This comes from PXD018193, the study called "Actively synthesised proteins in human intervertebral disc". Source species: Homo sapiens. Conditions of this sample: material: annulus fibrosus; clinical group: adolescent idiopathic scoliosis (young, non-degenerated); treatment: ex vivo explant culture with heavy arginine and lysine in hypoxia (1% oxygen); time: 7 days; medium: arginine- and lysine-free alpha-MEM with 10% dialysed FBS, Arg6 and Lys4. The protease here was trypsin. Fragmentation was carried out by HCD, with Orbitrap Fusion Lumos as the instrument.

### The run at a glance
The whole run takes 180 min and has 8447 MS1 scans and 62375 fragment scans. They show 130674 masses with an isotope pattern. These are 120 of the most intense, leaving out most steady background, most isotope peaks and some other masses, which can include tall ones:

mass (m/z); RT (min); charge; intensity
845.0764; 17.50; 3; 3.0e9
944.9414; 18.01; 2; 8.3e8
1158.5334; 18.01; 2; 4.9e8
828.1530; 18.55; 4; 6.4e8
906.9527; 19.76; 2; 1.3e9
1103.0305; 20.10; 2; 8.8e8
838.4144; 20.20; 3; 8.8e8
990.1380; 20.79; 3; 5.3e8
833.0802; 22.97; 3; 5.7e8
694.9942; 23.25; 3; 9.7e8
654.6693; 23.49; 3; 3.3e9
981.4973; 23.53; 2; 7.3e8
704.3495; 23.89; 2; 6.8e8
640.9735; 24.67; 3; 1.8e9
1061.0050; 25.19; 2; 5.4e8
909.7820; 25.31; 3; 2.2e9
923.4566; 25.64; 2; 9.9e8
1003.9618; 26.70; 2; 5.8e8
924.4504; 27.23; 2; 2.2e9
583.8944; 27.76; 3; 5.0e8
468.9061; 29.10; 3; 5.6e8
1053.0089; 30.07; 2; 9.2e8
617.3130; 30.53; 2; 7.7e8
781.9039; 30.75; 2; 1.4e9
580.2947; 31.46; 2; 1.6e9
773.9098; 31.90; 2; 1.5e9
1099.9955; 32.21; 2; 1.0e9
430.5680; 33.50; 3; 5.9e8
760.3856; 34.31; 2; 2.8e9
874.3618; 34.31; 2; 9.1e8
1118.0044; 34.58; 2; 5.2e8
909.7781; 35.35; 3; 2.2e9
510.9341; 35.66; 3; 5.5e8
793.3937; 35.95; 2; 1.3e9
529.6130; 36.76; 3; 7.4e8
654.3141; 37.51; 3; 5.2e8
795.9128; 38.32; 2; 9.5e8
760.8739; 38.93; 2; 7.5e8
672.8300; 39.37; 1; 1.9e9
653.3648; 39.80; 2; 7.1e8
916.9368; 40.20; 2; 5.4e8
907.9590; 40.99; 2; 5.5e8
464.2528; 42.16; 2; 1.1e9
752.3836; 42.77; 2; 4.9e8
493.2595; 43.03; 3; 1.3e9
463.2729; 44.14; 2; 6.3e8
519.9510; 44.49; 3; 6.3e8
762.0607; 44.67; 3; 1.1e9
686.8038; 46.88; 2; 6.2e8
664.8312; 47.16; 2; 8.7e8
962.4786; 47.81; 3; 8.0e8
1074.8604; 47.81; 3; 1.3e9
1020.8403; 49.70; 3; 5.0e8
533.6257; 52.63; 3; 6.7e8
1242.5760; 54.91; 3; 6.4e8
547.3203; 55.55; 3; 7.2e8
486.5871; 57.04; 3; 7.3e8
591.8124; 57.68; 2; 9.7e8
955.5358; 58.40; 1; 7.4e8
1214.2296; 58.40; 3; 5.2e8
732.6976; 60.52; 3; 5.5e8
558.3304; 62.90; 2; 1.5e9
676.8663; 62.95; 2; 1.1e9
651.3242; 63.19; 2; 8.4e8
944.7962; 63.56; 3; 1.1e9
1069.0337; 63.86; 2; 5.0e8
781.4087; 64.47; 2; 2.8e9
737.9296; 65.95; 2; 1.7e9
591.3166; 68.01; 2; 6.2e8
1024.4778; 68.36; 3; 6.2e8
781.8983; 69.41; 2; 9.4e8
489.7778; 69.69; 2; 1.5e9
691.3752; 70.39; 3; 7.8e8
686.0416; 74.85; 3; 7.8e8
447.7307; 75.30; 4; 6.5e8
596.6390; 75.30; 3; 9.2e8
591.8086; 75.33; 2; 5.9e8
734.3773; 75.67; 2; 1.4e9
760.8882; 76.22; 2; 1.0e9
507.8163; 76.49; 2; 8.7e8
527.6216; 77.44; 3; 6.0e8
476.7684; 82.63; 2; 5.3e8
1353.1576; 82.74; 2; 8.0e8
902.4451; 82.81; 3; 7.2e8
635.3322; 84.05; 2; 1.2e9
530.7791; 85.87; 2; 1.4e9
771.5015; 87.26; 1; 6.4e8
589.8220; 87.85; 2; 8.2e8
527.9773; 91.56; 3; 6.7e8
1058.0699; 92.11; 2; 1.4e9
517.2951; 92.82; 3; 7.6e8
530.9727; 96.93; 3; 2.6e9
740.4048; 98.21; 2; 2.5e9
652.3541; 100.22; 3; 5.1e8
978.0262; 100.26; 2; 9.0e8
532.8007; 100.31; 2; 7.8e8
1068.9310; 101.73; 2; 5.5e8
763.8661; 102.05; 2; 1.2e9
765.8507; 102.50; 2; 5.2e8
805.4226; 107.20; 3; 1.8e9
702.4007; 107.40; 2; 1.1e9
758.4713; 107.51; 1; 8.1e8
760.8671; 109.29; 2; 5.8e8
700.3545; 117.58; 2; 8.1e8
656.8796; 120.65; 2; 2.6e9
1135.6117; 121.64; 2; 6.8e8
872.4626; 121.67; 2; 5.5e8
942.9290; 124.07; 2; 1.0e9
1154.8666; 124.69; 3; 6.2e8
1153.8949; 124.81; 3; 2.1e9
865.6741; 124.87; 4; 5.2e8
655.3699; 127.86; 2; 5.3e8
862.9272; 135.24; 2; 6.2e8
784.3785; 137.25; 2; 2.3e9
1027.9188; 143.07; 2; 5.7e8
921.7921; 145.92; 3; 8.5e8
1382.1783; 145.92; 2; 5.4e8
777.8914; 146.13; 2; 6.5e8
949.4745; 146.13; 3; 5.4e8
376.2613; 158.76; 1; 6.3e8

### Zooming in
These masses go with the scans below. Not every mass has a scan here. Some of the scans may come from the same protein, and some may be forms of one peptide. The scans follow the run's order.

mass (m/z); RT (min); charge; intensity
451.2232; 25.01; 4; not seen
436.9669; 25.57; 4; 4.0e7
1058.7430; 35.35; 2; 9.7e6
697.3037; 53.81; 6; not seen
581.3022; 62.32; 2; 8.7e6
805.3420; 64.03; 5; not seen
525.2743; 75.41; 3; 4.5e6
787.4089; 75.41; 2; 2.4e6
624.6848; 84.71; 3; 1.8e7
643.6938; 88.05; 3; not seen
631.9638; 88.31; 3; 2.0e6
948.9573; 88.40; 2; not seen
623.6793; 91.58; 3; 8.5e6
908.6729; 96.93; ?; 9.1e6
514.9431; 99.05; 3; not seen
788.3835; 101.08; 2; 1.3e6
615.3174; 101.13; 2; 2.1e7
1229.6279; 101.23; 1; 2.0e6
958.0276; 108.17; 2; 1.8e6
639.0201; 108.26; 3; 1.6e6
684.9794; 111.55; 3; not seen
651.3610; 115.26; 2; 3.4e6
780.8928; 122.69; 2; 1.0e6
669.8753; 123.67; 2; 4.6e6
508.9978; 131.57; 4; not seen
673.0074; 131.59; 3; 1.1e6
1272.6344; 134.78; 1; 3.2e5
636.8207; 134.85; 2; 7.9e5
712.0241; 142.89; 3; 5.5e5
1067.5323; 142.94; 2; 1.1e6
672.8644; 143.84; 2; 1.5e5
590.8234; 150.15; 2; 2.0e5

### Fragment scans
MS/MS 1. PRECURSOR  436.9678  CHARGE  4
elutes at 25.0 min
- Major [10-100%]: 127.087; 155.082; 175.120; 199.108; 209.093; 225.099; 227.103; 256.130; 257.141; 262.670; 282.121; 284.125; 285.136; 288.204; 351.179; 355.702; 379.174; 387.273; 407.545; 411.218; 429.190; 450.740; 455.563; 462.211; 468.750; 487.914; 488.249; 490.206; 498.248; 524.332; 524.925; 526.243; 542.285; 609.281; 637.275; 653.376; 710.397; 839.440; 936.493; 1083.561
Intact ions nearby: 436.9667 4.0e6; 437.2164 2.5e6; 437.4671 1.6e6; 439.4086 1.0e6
Top hit: GPEPGSHFPEGEHVIR
Conf.: very strong, 99%
Next best: none close
From: Sushi repeat-containing protein SRPX2 (SRPX2, O60687)
Peaks accounted for:
y8^2	468.750
b2	155.082
y8	936.493
y6	710.397
y3	387.273
a2	127.087
y4	524.332
y4^2	262.670
y7	839.440
internal PE-28	199.108
y1	175.120
y2	288.204
internal PE	227.103
y13^3 13C	488.249
y13^3	487.914
internal PGSHF	526.243
internal PGSH	379.174
internal GSH	282.121
b3	284.125
y6^2	355.702
y9^2	542.285
internal HF	285.136
internal HF-28	257.141
y9	1083.561
y7-18^2	411.218
internal PE-18	209.093
internal SH	225.099
a3	256.130
y5	653.376
y10^3	407.545
internal GSHF	429.190
y12^3	455.563

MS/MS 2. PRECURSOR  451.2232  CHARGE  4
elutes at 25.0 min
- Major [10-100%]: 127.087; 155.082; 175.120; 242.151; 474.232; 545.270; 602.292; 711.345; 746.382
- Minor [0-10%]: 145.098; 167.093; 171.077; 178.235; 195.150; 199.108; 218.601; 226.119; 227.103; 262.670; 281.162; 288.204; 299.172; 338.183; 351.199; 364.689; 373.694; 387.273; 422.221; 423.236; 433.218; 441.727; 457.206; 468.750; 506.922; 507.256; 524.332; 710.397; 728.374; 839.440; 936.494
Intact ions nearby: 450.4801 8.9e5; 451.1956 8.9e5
Relative to scan 1, the neutral mass is about 57.02 Da heavier. Shared peaks include that scan's y2, y3, y4, y4^2, y6, y7, y8 and y8^2. Moved by the same mass, divided by the ion's charge: scan 1's y13^3 to 506.922.
Top hit: GPEPGSH(cam)FPEGEHVIR
Conf.: weak, 60%
Next best: (cam)-GPEPGSHFPEGEHVIR - very weak, 5%
These differ only in where the modification sits.
From: Sushi repeat-containing protein SRPX2 (SRPX2, O60687), if the peptide is right
Peaks accounted for, taking the likeliest candidate:
b2	155.082
a2	127.087
y1	175.120
y3	387.273
y8	936.494
y8^2	468.750
y6	710.397
y4	524.332
y13^3 13C	507.256
y13^3	506.922
y4^2	262.670
y2	288.204
y7	839.440

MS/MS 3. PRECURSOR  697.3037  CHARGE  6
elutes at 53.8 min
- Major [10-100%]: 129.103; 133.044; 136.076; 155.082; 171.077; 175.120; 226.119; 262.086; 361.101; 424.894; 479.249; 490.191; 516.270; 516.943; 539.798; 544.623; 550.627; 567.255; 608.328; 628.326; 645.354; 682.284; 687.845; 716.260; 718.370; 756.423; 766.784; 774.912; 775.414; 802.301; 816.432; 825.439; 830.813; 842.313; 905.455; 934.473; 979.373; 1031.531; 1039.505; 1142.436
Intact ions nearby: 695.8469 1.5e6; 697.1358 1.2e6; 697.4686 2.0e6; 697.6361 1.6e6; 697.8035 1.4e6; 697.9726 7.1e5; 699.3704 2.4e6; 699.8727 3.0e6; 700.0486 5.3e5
Top hit: RC(cam)PTLKPPQHGYLTC(cam)TSAGDNYGATC(cam)EYHC(cam)DGGYDR picked at isotope +1
Conf.: very strong, 98%
Next best: none close
From: Sushi repeat-containing protein SRPX2 (SRPX2, O60687)
Peaks accounted for:
Y immonium	136.076
y14^2	830.813
y7	842.313
y5	567.255
y8	979.373
b6	756.423
b13^2 13C	775.414
b13^2	774.912
y1	175.120
b14^2	825.439
b5	628.326
y12^2	766.784
b14-18^2	816.432
b12^2	718.370
y11^2	716.260
b12^3	479.249
y9	1142.436
C(cam) immonium	133.044
y6	682.284
internal PQ	226.119
y8^2	490.191
b13^3	516.943
b11^3	424.894
internal TC(cam)	262.086
b10^2	608.328
y13^2	802.301
b14^3	550.627
b15^2	905.455
b9^2	539.798

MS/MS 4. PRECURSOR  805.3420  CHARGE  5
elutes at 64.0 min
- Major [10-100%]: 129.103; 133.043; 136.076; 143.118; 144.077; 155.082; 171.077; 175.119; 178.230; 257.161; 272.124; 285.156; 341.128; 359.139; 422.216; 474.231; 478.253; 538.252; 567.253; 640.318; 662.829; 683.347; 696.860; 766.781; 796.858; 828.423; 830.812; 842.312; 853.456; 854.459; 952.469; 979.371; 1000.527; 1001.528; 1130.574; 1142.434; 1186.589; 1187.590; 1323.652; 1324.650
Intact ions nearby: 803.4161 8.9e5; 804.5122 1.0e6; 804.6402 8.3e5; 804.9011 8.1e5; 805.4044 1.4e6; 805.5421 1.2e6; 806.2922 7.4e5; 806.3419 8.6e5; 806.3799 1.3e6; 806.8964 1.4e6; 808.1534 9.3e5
Top hit: C(cam)PTLKPPQHGYLTC(cam)TSAGDNYGATC(cam)EYHC(cam)DGGYDR picked at isotope +1
Conf.: strong, 90%
Next best: none close
From: Sushi repeat-containing protein SRPX2 (SRPX2, O60687)
Peaks accounted for:
y5	567.253
y1	175.119
Y immonium	136.076
y7	842.312
y8	979.371
y14^2	830.812
b3	359.139
y9	1142.434
y12^2	766.781
b3-18	341.128
b11^2	640.318
a1	133.043
b12^2	696.860

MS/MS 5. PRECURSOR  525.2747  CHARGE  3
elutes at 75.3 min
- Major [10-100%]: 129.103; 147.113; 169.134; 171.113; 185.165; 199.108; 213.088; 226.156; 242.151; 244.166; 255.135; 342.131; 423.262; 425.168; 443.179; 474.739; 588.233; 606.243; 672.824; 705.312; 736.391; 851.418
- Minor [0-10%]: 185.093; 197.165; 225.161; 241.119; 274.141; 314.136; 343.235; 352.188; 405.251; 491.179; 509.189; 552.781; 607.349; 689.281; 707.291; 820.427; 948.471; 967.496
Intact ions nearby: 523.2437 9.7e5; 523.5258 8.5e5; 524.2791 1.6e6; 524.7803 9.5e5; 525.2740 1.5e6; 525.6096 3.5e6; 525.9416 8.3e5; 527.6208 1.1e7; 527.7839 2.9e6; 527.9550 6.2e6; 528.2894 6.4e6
Top hit: VIQEHFAEMAASLK
Conf.: strong, 90%
Next best: none close
From: Collagen alpha-1(IX) chain (COL9A1, P20849)
Peaks accounted for:
a2	185.165
y1	147.113
y1-18	129.103
b6-18	736.391
y12-17^2	672.824
y8	820.427
y9	967.496
y10^2	552.781

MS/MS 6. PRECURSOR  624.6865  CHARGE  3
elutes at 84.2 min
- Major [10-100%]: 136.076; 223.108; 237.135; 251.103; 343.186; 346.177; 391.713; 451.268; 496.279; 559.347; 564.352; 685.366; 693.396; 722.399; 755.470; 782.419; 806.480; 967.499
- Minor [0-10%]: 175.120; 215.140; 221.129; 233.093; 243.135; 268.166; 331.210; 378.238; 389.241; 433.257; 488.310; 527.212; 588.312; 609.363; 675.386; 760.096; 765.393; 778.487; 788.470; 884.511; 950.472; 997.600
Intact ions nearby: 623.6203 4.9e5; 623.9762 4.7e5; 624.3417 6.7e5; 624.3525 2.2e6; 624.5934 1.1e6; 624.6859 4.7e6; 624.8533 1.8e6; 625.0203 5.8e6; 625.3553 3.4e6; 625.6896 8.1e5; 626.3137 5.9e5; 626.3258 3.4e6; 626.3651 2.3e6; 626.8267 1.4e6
Top hit: HVTIIELVGQPPQEVGR
Conf.: very strong, 99%
Next best: none close
From: Sushi repeat-containing protein SRPX2 (SRPX2, O60687)
Peaks accounted for:
y7	782.419
b6	693.396
y7^2	391.713
b7	806.480
y6	685.366
y9	967.499
y6^2	343.186
b5	564.352
b4	451.268
b2	237.135
internal IE	243.135
internal TI	215.140
y9-17	950.472
y1	175.120
y7-17	765.393
b7-18	788.470
b6-18	675.386
y3	331.210
b4-18	433.257
y5	588.312
a7	778.487

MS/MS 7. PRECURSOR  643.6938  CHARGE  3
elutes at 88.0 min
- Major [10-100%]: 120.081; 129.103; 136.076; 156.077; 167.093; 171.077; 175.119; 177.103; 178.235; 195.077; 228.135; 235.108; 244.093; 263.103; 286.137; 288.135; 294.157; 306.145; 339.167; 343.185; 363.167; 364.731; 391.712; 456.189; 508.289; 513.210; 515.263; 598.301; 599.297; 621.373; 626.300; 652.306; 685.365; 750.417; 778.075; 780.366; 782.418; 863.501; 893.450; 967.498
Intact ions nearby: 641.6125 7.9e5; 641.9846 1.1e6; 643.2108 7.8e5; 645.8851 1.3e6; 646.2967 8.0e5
Top hit: H(cam)VTIIELVGQPPQEVGR
Conf.: weak, 40%
Next best: (cam)-HVTIIELVGQPPQEVGR - very weak, 30%
These differ only in where the modification sits.
From: Sushi repeat-containing protein SRPX2 (SRPX2, O60687), if the peptide is right
Peaks accounted for, taking the likeliest candidate:
y7	782.418
b6	750.417
y7^2	391.712
y1	175.119
y9	967.498
b7	863.501
y6	685.365
b5	621.373
y8-17	893.450
b4	508.289
b2	294.157
y6^2	343.185
a1	167.093

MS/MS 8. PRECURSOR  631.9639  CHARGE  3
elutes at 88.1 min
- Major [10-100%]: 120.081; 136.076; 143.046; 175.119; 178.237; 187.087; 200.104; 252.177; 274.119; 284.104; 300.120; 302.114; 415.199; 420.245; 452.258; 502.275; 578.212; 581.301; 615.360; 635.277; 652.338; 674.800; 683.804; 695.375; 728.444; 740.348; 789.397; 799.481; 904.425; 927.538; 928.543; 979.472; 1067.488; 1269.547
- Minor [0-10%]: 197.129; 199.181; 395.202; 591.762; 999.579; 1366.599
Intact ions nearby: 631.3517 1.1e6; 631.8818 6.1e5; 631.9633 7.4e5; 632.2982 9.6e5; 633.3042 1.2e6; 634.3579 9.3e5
Top hit: DWILPSDYDHAEAEAR(+6)
Conf.: very strong, 99%
Next best: none close
From: Calumenin (CALU, O43852)
Peaks accounted for:
b2	302.114
y12^2	683.804
a2	274.119
y7	789.397
y6	652.338
y2	252.177
b2-18	284.104
y8	904.425
b3	415.199
y11^2	635.277
internal PSD	300.120
y5	581.301
y13^2	740.348
y11	1269.547
y9	1067.488
Y immonium	136.076
y4	452.258
internal PSDYD	578.212
y12-18^2	674.800
y12	1366.599
y7^2	395.202
y10^2	591.762

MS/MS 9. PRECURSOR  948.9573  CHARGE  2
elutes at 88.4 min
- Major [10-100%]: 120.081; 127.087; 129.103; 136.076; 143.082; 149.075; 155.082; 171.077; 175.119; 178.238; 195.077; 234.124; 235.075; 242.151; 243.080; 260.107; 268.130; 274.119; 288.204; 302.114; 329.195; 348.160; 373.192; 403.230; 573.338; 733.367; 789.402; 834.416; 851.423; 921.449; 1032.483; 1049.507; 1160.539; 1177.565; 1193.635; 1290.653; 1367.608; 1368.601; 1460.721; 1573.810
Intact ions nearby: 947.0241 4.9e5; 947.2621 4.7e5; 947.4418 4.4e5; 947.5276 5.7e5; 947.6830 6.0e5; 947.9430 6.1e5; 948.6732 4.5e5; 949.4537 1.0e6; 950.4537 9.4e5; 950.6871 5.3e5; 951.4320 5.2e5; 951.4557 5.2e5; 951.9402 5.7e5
Top hit: MQISM(ox)LQQSTC(cam)GLDLR
Conf.: very strong, 99%
Next best: none close
From: Sushi repeat-containing protein SRPX2 (SRPX2, O60687)
Peaks accounted for:
y2	288.204
b2	260.107
y1	175.119
y8	921.449
y10	1177.565
y13-64	1460.721
y9	1049.507
y11	1290.653
y10-17	1160.539
y7	834.416
y3	403.230
b2-17	243.080
internal SM(ox)	235.075
y9-17	1032.483
b3	373.192
internal QI	242.151
y6	733.367
internal ISM(ox)	348.160
y5	573.338
y14-64	1573.810

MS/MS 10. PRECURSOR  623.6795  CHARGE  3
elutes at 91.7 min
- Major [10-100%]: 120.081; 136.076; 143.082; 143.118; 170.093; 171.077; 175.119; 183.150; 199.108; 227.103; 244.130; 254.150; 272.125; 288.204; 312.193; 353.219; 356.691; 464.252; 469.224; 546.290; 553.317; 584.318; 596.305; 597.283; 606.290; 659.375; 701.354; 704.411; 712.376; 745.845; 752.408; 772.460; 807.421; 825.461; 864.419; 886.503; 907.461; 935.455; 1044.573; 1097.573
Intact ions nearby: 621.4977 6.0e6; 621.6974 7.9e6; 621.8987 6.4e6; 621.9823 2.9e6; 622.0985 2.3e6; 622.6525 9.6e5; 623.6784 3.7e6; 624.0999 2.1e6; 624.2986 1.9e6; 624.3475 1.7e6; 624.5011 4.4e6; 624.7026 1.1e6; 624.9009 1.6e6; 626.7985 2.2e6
Top hit: (cam)-IREQQLSANIIEELR
Conf.: weak, 60%
Next best: IRE(cam)QQLSANIIEELR - very weak, 5%
These differ only in where the modification sits.
From: Sushi repeat-containing protein SRPX2 (SRPX2, O60687), if the peptide is right
Peaks accounted for, taking the likeliest candidate:
y5	659.375
y1	175.119
b5	712.376
y4	546.290
y2	288.204
b4	584.318
y7	886.503
b9	1097.573
b5^2	356.691
y9	1044.573
y6	772.460
a1	143.118
b6	825.461

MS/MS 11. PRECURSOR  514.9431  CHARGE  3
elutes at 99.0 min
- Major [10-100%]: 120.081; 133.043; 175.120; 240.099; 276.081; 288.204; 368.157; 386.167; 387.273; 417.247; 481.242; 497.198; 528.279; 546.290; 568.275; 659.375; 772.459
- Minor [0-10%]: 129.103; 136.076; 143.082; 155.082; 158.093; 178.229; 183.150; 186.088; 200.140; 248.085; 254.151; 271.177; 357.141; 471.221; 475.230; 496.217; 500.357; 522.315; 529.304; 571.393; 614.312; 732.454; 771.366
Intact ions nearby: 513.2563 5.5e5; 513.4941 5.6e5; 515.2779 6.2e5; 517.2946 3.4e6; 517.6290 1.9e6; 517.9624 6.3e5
Top hit: EQQLSANIIEELR
Conf.: very strong, 99%
Next best: none close
From: Sushi repeat-containing protein SRPX2 (SRPX2, O60687)
Peaks accounted for:
y4	546.290
y5	659.375
b3-18	368.157
y2	288.204
y1	175.120
y3	417.247
b2-18	240.099
y4-18	528.279
b5-18	568.275
b4-18	481.242
y6	772.459
b3	386.167
b7	771.366
internal AN	186.088
y2-17	271.177
y1-17	158.093

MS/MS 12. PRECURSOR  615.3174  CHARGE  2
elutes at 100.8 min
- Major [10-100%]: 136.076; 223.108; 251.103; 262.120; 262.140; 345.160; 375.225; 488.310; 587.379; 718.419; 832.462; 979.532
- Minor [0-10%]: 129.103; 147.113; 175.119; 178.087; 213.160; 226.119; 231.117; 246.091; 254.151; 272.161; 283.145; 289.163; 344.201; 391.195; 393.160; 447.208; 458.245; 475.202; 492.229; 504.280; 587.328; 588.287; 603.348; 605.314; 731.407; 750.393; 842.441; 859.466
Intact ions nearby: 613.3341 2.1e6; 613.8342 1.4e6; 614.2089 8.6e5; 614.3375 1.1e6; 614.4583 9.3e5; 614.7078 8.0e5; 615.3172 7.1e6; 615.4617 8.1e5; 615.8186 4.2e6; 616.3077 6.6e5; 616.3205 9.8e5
Top hit: SYFNMVLIDK
Conf.: very strong, 99%
Next best: none close
From: Sushi repeat-containing protein SRPX2 (SRPX2, O60687)
Peaks accounted for:
a2	223.108
Y immonium	136.076
y4	488.310
y8	979.532
y2	262.140
b2	251.103
y3	375.225
y7	832.462
internal FN	262.120
internal NMV	345.160
y6	718.419
y5	587.379
internal FNM	393.160
internal NMVL	458.245
internal FNMV	492.229
y1	147.113
internal NM	246.091
internal MVL	344.201
y1-18	129.103
internal MV	231.117
internal VL	213.160

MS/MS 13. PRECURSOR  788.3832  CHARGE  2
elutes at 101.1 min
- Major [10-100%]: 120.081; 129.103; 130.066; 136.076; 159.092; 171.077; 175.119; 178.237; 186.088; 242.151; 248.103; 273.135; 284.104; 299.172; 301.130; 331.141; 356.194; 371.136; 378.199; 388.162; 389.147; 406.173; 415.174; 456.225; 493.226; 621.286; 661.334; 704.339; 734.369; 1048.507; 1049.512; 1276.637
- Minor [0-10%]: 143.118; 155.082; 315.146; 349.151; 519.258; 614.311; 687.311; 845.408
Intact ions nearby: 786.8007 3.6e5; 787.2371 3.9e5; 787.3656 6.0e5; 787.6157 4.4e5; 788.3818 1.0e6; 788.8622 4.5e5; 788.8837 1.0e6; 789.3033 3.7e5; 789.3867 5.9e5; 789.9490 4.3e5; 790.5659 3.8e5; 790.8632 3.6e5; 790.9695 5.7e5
Top hit: NWNIWQIQDSSGK
Conf.: very strong, 99%
Next best: none close
From: Collagen alpha-1(IX) chain (COL9A1, P20849)
Peaks accounted for:
b2	301.130
a2	273.135
b3	415.174
y1-18	129.103
b2-17	284.104
W immonium	159.092
y5	493.226
y7	734.369
y9	1048.507
y6	621.286
y4	378.199
y8-17	845.408

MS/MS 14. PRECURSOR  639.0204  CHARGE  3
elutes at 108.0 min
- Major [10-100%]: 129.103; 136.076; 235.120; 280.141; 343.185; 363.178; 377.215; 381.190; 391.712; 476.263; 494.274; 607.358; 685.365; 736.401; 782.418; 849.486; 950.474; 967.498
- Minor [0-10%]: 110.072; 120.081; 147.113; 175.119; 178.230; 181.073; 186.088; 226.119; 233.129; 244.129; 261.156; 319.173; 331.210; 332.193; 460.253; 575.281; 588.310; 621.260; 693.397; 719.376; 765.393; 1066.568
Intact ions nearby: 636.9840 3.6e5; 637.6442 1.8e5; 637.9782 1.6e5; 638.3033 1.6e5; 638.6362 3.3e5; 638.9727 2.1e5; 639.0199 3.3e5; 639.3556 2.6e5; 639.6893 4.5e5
Relative to scan 6, this peptide measures about 43.00 Da heavier. The peaks in common include that scan's y1, y3, y5, y6, y6^2, y7, y7^2 and y9. Shifted by that mass: scan 6's b2 to 280.141, b4 to 494.274, b5 to 607.358, b6 to 736.401, b7 to 849.486.
Top hit: (carb)-HVTIIELVGQPPQEVGR
Conf.: strong, 90%
Next best: none close
From: Sushi repeat-containing protein SRPX2 (SRPX2, O60687)
Peaks accounted for:
y7	782.418
b6	736.401
y7^2	391.712
y6	685.365
y9	967.498
b4-18	476.263
b7	849.486
b5	607.358
b4	494.274
y6^2	343.185
b3	381.190
b2	280.141
b3-18	363.178
y9-17	950.474
internal QP	226.119
y1	175.119
H immonium	110.072
y7-17	765.393
y3	331.210
y5	588.310
b1	181.073
internal GQ	186.088
y4	460.253
y10	1066.568

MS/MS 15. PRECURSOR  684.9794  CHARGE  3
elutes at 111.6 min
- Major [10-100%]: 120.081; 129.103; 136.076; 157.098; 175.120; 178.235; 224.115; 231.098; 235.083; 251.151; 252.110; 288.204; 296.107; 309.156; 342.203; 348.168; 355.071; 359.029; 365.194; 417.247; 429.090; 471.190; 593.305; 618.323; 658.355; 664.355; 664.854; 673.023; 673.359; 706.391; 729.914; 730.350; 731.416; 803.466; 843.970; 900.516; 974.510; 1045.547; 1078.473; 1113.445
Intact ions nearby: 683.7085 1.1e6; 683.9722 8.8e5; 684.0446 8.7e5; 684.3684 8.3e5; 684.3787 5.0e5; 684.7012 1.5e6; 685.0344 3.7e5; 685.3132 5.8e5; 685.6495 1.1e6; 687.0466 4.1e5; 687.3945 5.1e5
Top hit: EEFTAFLHPEEYDYMK(+4)
Conf.: weak, 50%
Next best: none close
From: Calumenin (CALU, O43852), if the peptide is right
Peaks accounted for:
y8	1078.473
a2	231.098
Y immonium	136.076
F immonium	120.081

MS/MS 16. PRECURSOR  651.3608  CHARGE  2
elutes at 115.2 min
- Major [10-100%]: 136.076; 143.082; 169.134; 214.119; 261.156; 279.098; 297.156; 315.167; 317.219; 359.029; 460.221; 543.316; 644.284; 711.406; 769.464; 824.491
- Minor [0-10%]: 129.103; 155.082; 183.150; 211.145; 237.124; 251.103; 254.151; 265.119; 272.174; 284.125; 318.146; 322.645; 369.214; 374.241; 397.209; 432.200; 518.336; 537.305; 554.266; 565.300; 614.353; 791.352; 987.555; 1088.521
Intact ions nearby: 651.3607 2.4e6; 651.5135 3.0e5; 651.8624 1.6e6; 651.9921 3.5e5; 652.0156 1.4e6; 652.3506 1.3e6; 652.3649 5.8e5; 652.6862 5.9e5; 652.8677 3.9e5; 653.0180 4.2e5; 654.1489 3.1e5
Top hit: GPIDIDGFAVLGK
Conf.: weak, 60%
Next best: none close
From: Collagen alpha-1(IX) chain (COL9A1, P20849), if the peptide is right
Peaks accounted for:
y3	317.219
y1-18	129.103
b2	155.082

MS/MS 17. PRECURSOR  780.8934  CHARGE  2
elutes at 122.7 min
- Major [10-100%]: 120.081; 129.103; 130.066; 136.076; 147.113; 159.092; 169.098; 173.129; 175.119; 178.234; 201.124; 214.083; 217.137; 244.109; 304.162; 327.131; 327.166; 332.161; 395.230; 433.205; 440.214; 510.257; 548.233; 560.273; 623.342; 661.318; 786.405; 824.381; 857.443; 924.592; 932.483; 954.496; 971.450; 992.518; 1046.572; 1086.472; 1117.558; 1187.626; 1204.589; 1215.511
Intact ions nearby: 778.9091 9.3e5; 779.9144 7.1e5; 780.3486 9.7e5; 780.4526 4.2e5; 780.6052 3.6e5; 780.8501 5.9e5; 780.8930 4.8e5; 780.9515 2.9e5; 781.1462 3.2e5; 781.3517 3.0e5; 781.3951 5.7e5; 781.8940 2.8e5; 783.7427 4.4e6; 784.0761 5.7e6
Top hit: IGWSYPAYLDTFK
Conf.: very strong, 99%
Next best: none close
From: Platelet-derived growth factor receptor-like protein (PDGFRL, Q15198)
Peaks accounted for:
y8	954.496
W immonium	159.092
Y immonium	136.076
internal PAYLDT	661.318
y1-18	129.103
internal PAYLD	560.273
internal YPA	332.161
y4	510.257
y1	147.113
y10	1204.589
y6	786.405
y5	623.342
y3	395.230
y9	1117.558
F immonium	120.081
y7	857.443

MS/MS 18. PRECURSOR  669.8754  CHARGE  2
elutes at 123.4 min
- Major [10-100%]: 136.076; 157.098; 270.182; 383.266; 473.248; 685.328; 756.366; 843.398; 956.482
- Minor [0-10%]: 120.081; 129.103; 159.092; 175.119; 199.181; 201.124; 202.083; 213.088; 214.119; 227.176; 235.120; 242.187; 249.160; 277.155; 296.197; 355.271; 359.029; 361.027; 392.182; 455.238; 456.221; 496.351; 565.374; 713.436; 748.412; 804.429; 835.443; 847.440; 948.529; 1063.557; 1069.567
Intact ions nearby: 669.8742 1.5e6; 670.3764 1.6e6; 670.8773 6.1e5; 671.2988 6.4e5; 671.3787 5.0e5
Top hit: (carb)-LLIISAPDPSNR
Conf.: strong, 90%
Next best: none close
From: Sushi repeat-containing protein SRPX2 (SRPX2, O60687)
Peaks accounted for:
y4	473.248
b2	270.182
b3	383.266
y8	843.398
y6	685.328
y9	956.482
b1	157.098
y7	756.366
a1	129.103
y1	175.119
internal LI-28	199.181
internal LI	227.176
y10	1069.567
y4-17	456.221
a3	355.271
b4	496.351
a2	242.187
internal SN	202.083
internal IS	201.124
b5-18	565.374
internal PD	213.088
y4-18	455.238

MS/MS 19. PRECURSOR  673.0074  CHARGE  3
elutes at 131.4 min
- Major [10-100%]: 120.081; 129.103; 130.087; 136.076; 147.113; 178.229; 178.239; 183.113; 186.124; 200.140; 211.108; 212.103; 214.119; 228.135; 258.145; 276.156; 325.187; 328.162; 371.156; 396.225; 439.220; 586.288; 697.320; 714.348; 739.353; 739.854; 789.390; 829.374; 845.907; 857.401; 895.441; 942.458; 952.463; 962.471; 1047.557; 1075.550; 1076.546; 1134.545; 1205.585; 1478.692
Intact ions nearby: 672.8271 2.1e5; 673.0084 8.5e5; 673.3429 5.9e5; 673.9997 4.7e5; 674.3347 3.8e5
Top hit: unidentified

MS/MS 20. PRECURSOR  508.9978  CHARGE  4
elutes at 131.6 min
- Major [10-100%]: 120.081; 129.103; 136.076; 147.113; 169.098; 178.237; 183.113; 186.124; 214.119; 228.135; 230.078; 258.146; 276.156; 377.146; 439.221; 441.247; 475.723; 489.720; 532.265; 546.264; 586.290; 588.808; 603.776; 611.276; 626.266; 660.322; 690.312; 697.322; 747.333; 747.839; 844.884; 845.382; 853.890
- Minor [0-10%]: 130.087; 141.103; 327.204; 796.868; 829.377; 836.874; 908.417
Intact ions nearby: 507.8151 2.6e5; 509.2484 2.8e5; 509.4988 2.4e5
Top hit: INVNVNSAAGLLDQFYEK with a calcium ion in place of two protons (+37.947 Da); the site is not settled
Conf.: strong, 90%
Next best: none close
From: Sushi repeat-containing protein SRPX2 (SRPX2, O60687)
Peaks accounted for:
F immonium	120.081
internal NV-28	186.124
b2	228.135
y15^2	853.890
Y immonium	136.076
internal NV	214.119
y1	147.113
y4	586.290
y3	439.221
y12^2	690.312
y15-17^2	845.382
y1-18	129.103
y13^2 13C	747.839
y10^2	611.276
y2-18	258.146
y5-17	697.322
y13^2	747.333
y2	276.156
y15-18^2	844.884
b4	441.247
y1-17	130.087
y14^2	796.868
b3	327.204

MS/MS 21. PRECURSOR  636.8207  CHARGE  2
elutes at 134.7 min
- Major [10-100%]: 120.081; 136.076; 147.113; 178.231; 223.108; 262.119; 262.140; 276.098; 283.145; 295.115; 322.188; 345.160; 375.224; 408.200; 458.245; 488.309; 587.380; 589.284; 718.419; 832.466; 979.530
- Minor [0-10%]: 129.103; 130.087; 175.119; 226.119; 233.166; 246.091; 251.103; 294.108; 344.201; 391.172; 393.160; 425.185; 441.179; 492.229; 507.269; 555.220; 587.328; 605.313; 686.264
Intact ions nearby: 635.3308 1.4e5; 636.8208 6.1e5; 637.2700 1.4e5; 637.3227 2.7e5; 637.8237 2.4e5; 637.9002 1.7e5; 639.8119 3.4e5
Relative to scan 12, the neutral mass is about 43.01 Da heavier. Recurring here: scan 12's y1, y2, y3, y4, y5, y6, y7 and y8. Moved by the same mass: that scan's b2 to 294.108.
Top hit: (carb)-SYFNMVLIDK
Conf.: strong, 90%
Next best: none close
From: Sushi repeat-containing protein SRPX2 (SRPX2, O60687)
Peaks accounted for:
Y immonium	136.076
F immonium	120.081
y2	262.140
b2-18	276.098
y4	488.309
y7	832.466
y8	979.530
y3	375.224
internal NMV	345.160
y5	587.380
y1	147.113
y6	718.419
internal NMVL	458.245
internal FN	262.119
internal FNM	393.160
y1-18	129.103
internal FNMV	492.229
b5	686.264
internal NM	246.091
b2	294.108
y1-17	130.087
b4	555.220
b3	441.179
internal MVL	344.201
internal YFN	425.185

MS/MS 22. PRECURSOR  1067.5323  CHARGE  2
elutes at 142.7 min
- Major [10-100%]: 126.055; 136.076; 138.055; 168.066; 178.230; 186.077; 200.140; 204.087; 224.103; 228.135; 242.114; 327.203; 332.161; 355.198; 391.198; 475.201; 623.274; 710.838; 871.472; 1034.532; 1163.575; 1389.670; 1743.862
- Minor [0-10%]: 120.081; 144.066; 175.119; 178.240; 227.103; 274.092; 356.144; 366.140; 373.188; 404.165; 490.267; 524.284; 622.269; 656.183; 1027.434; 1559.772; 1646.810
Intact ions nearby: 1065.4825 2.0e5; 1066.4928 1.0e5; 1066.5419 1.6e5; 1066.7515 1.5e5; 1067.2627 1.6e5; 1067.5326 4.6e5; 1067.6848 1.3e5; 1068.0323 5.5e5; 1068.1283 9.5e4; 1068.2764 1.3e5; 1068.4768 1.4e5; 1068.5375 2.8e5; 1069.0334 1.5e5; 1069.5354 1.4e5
Top hit: NLYPSGLPEEYSFLTTFR
Conf.: very strong, 99%
Next best: none close
From: Collagen alpha-1(IX) chain (COL9A1, P20849)
Peaks accounted for:
y11	1389.670
a2	200.140
y15	1743.862
b2	228.135
Y immonium	136.076
b3	391.198
internal PSG	242.114
y8	1034.532
y9	1163.575
internal PSGL	355.198
internal PSG-18	224.103
y7	871.472
y1	175.119
b3-18	373.188
F immonium	120.081
internal PE	227.103
y13	1559.772
internal PEE	356.144
y14	1646.810
y4	524.284

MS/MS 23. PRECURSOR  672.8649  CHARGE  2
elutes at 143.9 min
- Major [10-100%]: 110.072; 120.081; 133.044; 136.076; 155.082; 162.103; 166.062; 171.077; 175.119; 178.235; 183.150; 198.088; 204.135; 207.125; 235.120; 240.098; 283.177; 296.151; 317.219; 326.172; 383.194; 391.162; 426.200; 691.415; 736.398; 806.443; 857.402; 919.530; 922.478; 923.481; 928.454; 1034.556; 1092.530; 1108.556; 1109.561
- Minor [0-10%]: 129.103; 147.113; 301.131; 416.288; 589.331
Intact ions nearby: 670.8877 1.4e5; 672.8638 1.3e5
Top hit: (carb)-GPIDIDGFAVLGK
Conf.: moderate, 80%
Next best: none close
From: Collagen alpha-1(IX) chain (COL9A1, P20849), if the peptide is right
Peaks accounted for:
F immonium	120.081
y10	1034.556
internal PID	326.172
y3	317.219
y8	806.443
b2	198.088
b4	426.200
a3	283.177
y2	204.135
y7	691.415
y9	919.530
internal DGFA	391.162
y1-18	129.103
y4	416.288
y1	147.113

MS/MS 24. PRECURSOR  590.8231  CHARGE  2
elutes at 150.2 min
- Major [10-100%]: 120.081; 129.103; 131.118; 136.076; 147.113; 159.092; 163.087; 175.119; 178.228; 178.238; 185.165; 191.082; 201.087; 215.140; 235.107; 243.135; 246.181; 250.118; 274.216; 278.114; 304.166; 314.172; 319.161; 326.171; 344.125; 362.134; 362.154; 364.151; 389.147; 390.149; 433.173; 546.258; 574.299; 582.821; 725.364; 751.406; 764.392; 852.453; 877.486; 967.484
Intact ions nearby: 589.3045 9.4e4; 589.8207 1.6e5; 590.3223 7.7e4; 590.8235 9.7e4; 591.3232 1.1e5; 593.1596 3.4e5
Top hit: (carb)-FLLFGIQDGK
Conf.: strong, 90%
Next best: none close
From: Tenascin-X (TNXB, P22105)
Peaks accounted for:
F immonium	120.081
b1	191.082
b2	304.166
y7	764.392
y1-18	129.103
y3	319.161
a1	163.087
y8	877.486
y1	147.113

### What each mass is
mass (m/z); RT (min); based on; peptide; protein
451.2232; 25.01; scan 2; GPEPGSH(cam)FPEGEHVIR (uncertain); SRPX2, if the peptide is right
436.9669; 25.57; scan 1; GPEPGSHFPEGEHVIR; SRPX2
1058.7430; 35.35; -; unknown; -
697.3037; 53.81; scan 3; RC(cam)PTLKPPQHGYLTC(cam)TSAGDNYGATC(cam)EYHC(cam)DGGYDR picked at isotope +1; SRPX2
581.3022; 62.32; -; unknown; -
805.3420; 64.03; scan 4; C(cam)PTLKPPQHGYLTC(cam)TSAGDNYGATC(cam)EYHC(cam)DGGYDR picked at isotope +1; SRPX2
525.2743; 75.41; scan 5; VIQEHFAEMAASLK; COL9A1
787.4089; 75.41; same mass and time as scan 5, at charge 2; VIQEHFAEMAASLK; COL9A1
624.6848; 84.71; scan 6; HVTIIELVGQPPQEVGR; SRPX2
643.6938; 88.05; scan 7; H(cam)VTIIELVGQPPQEVGR (only a guess); SRPX2, if the peptide is right
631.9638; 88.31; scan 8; DWILPSDYDHAEAEAR(+6); CALU
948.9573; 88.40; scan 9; MQISM(ox)LQQSTC(cam)GLDLR; SRPX2
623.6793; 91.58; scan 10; (cam)-IREQQLSANIIEELR (uncertain); SRPX2, if the peptide is right
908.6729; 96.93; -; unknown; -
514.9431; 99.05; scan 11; EQQLSANIIEELR; SRPX2
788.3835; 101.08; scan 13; NWNIWQIQDSSGK; COL9A1
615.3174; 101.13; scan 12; SYFNMVLIDK; SRPX2
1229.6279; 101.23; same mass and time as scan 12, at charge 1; SYFNMVLIDK; SRPX2
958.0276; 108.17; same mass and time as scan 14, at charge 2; (carb)-HVTIIELVGQPPQEVGR; SRPX2
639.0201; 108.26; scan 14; (carb)-HVTIIELVGQPPQEVGR; SRPX2
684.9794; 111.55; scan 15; EEFTAFLHPEEYDYMK(+4) (uncertain); CALU, if the peptide is right
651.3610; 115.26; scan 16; GPIDIDGFAVLGK (uncertain); COL9A1, if the peptide is right
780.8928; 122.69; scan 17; IGWSYPAYLDTFK; PDGFRL
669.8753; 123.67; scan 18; (carb)-LLIISAPDPSNR; SRPX2
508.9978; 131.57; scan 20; INVNVNSAAGLLDQFYEK plus a calcium ion in place of two protons (+37.947 Da), site not determined; SRPX2
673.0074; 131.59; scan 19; unknown; -
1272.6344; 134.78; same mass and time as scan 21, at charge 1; (carb)-SYFNMVLIDK; SRPX2
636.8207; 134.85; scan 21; (carb)-SYFNMVLIDK; SRPX2
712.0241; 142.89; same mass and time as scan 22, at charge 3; NLYPSGLPEEYSFLTTFR; COL9A1
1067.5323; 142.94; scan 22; NLYPSGLPEEYSFLTTFR; COL9A1
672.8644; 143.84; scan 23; (carb)-GPIDIDGFAVLGK (uncertain); COL9A1, if the peptide is right
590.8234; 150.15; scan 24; (carb)-FLLFGIQDGK; TNXB

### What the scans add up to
- Scans 1, 3, 4, 6, 9, 11, 12, 14, 18, 20 and 21: 9 peptides of Sushi repeat-containing protein SRPX2 (SRPX2, O60687). These scans cover residues 225-240, 263-298, 324-341, 344-355, 359-391, 394-406 and 414-423 of its 465 residues. Scans 2, 7 and 10 may belong here too.
- Scans 5, 13 and 22: 3 peptides of Collagen alpha-1(IX) chain (COL9A1, P20849). These scans cover residues 101-118, 127-139 and 769-782 of its 921 residues. Scans 16 and 23 may belong here too.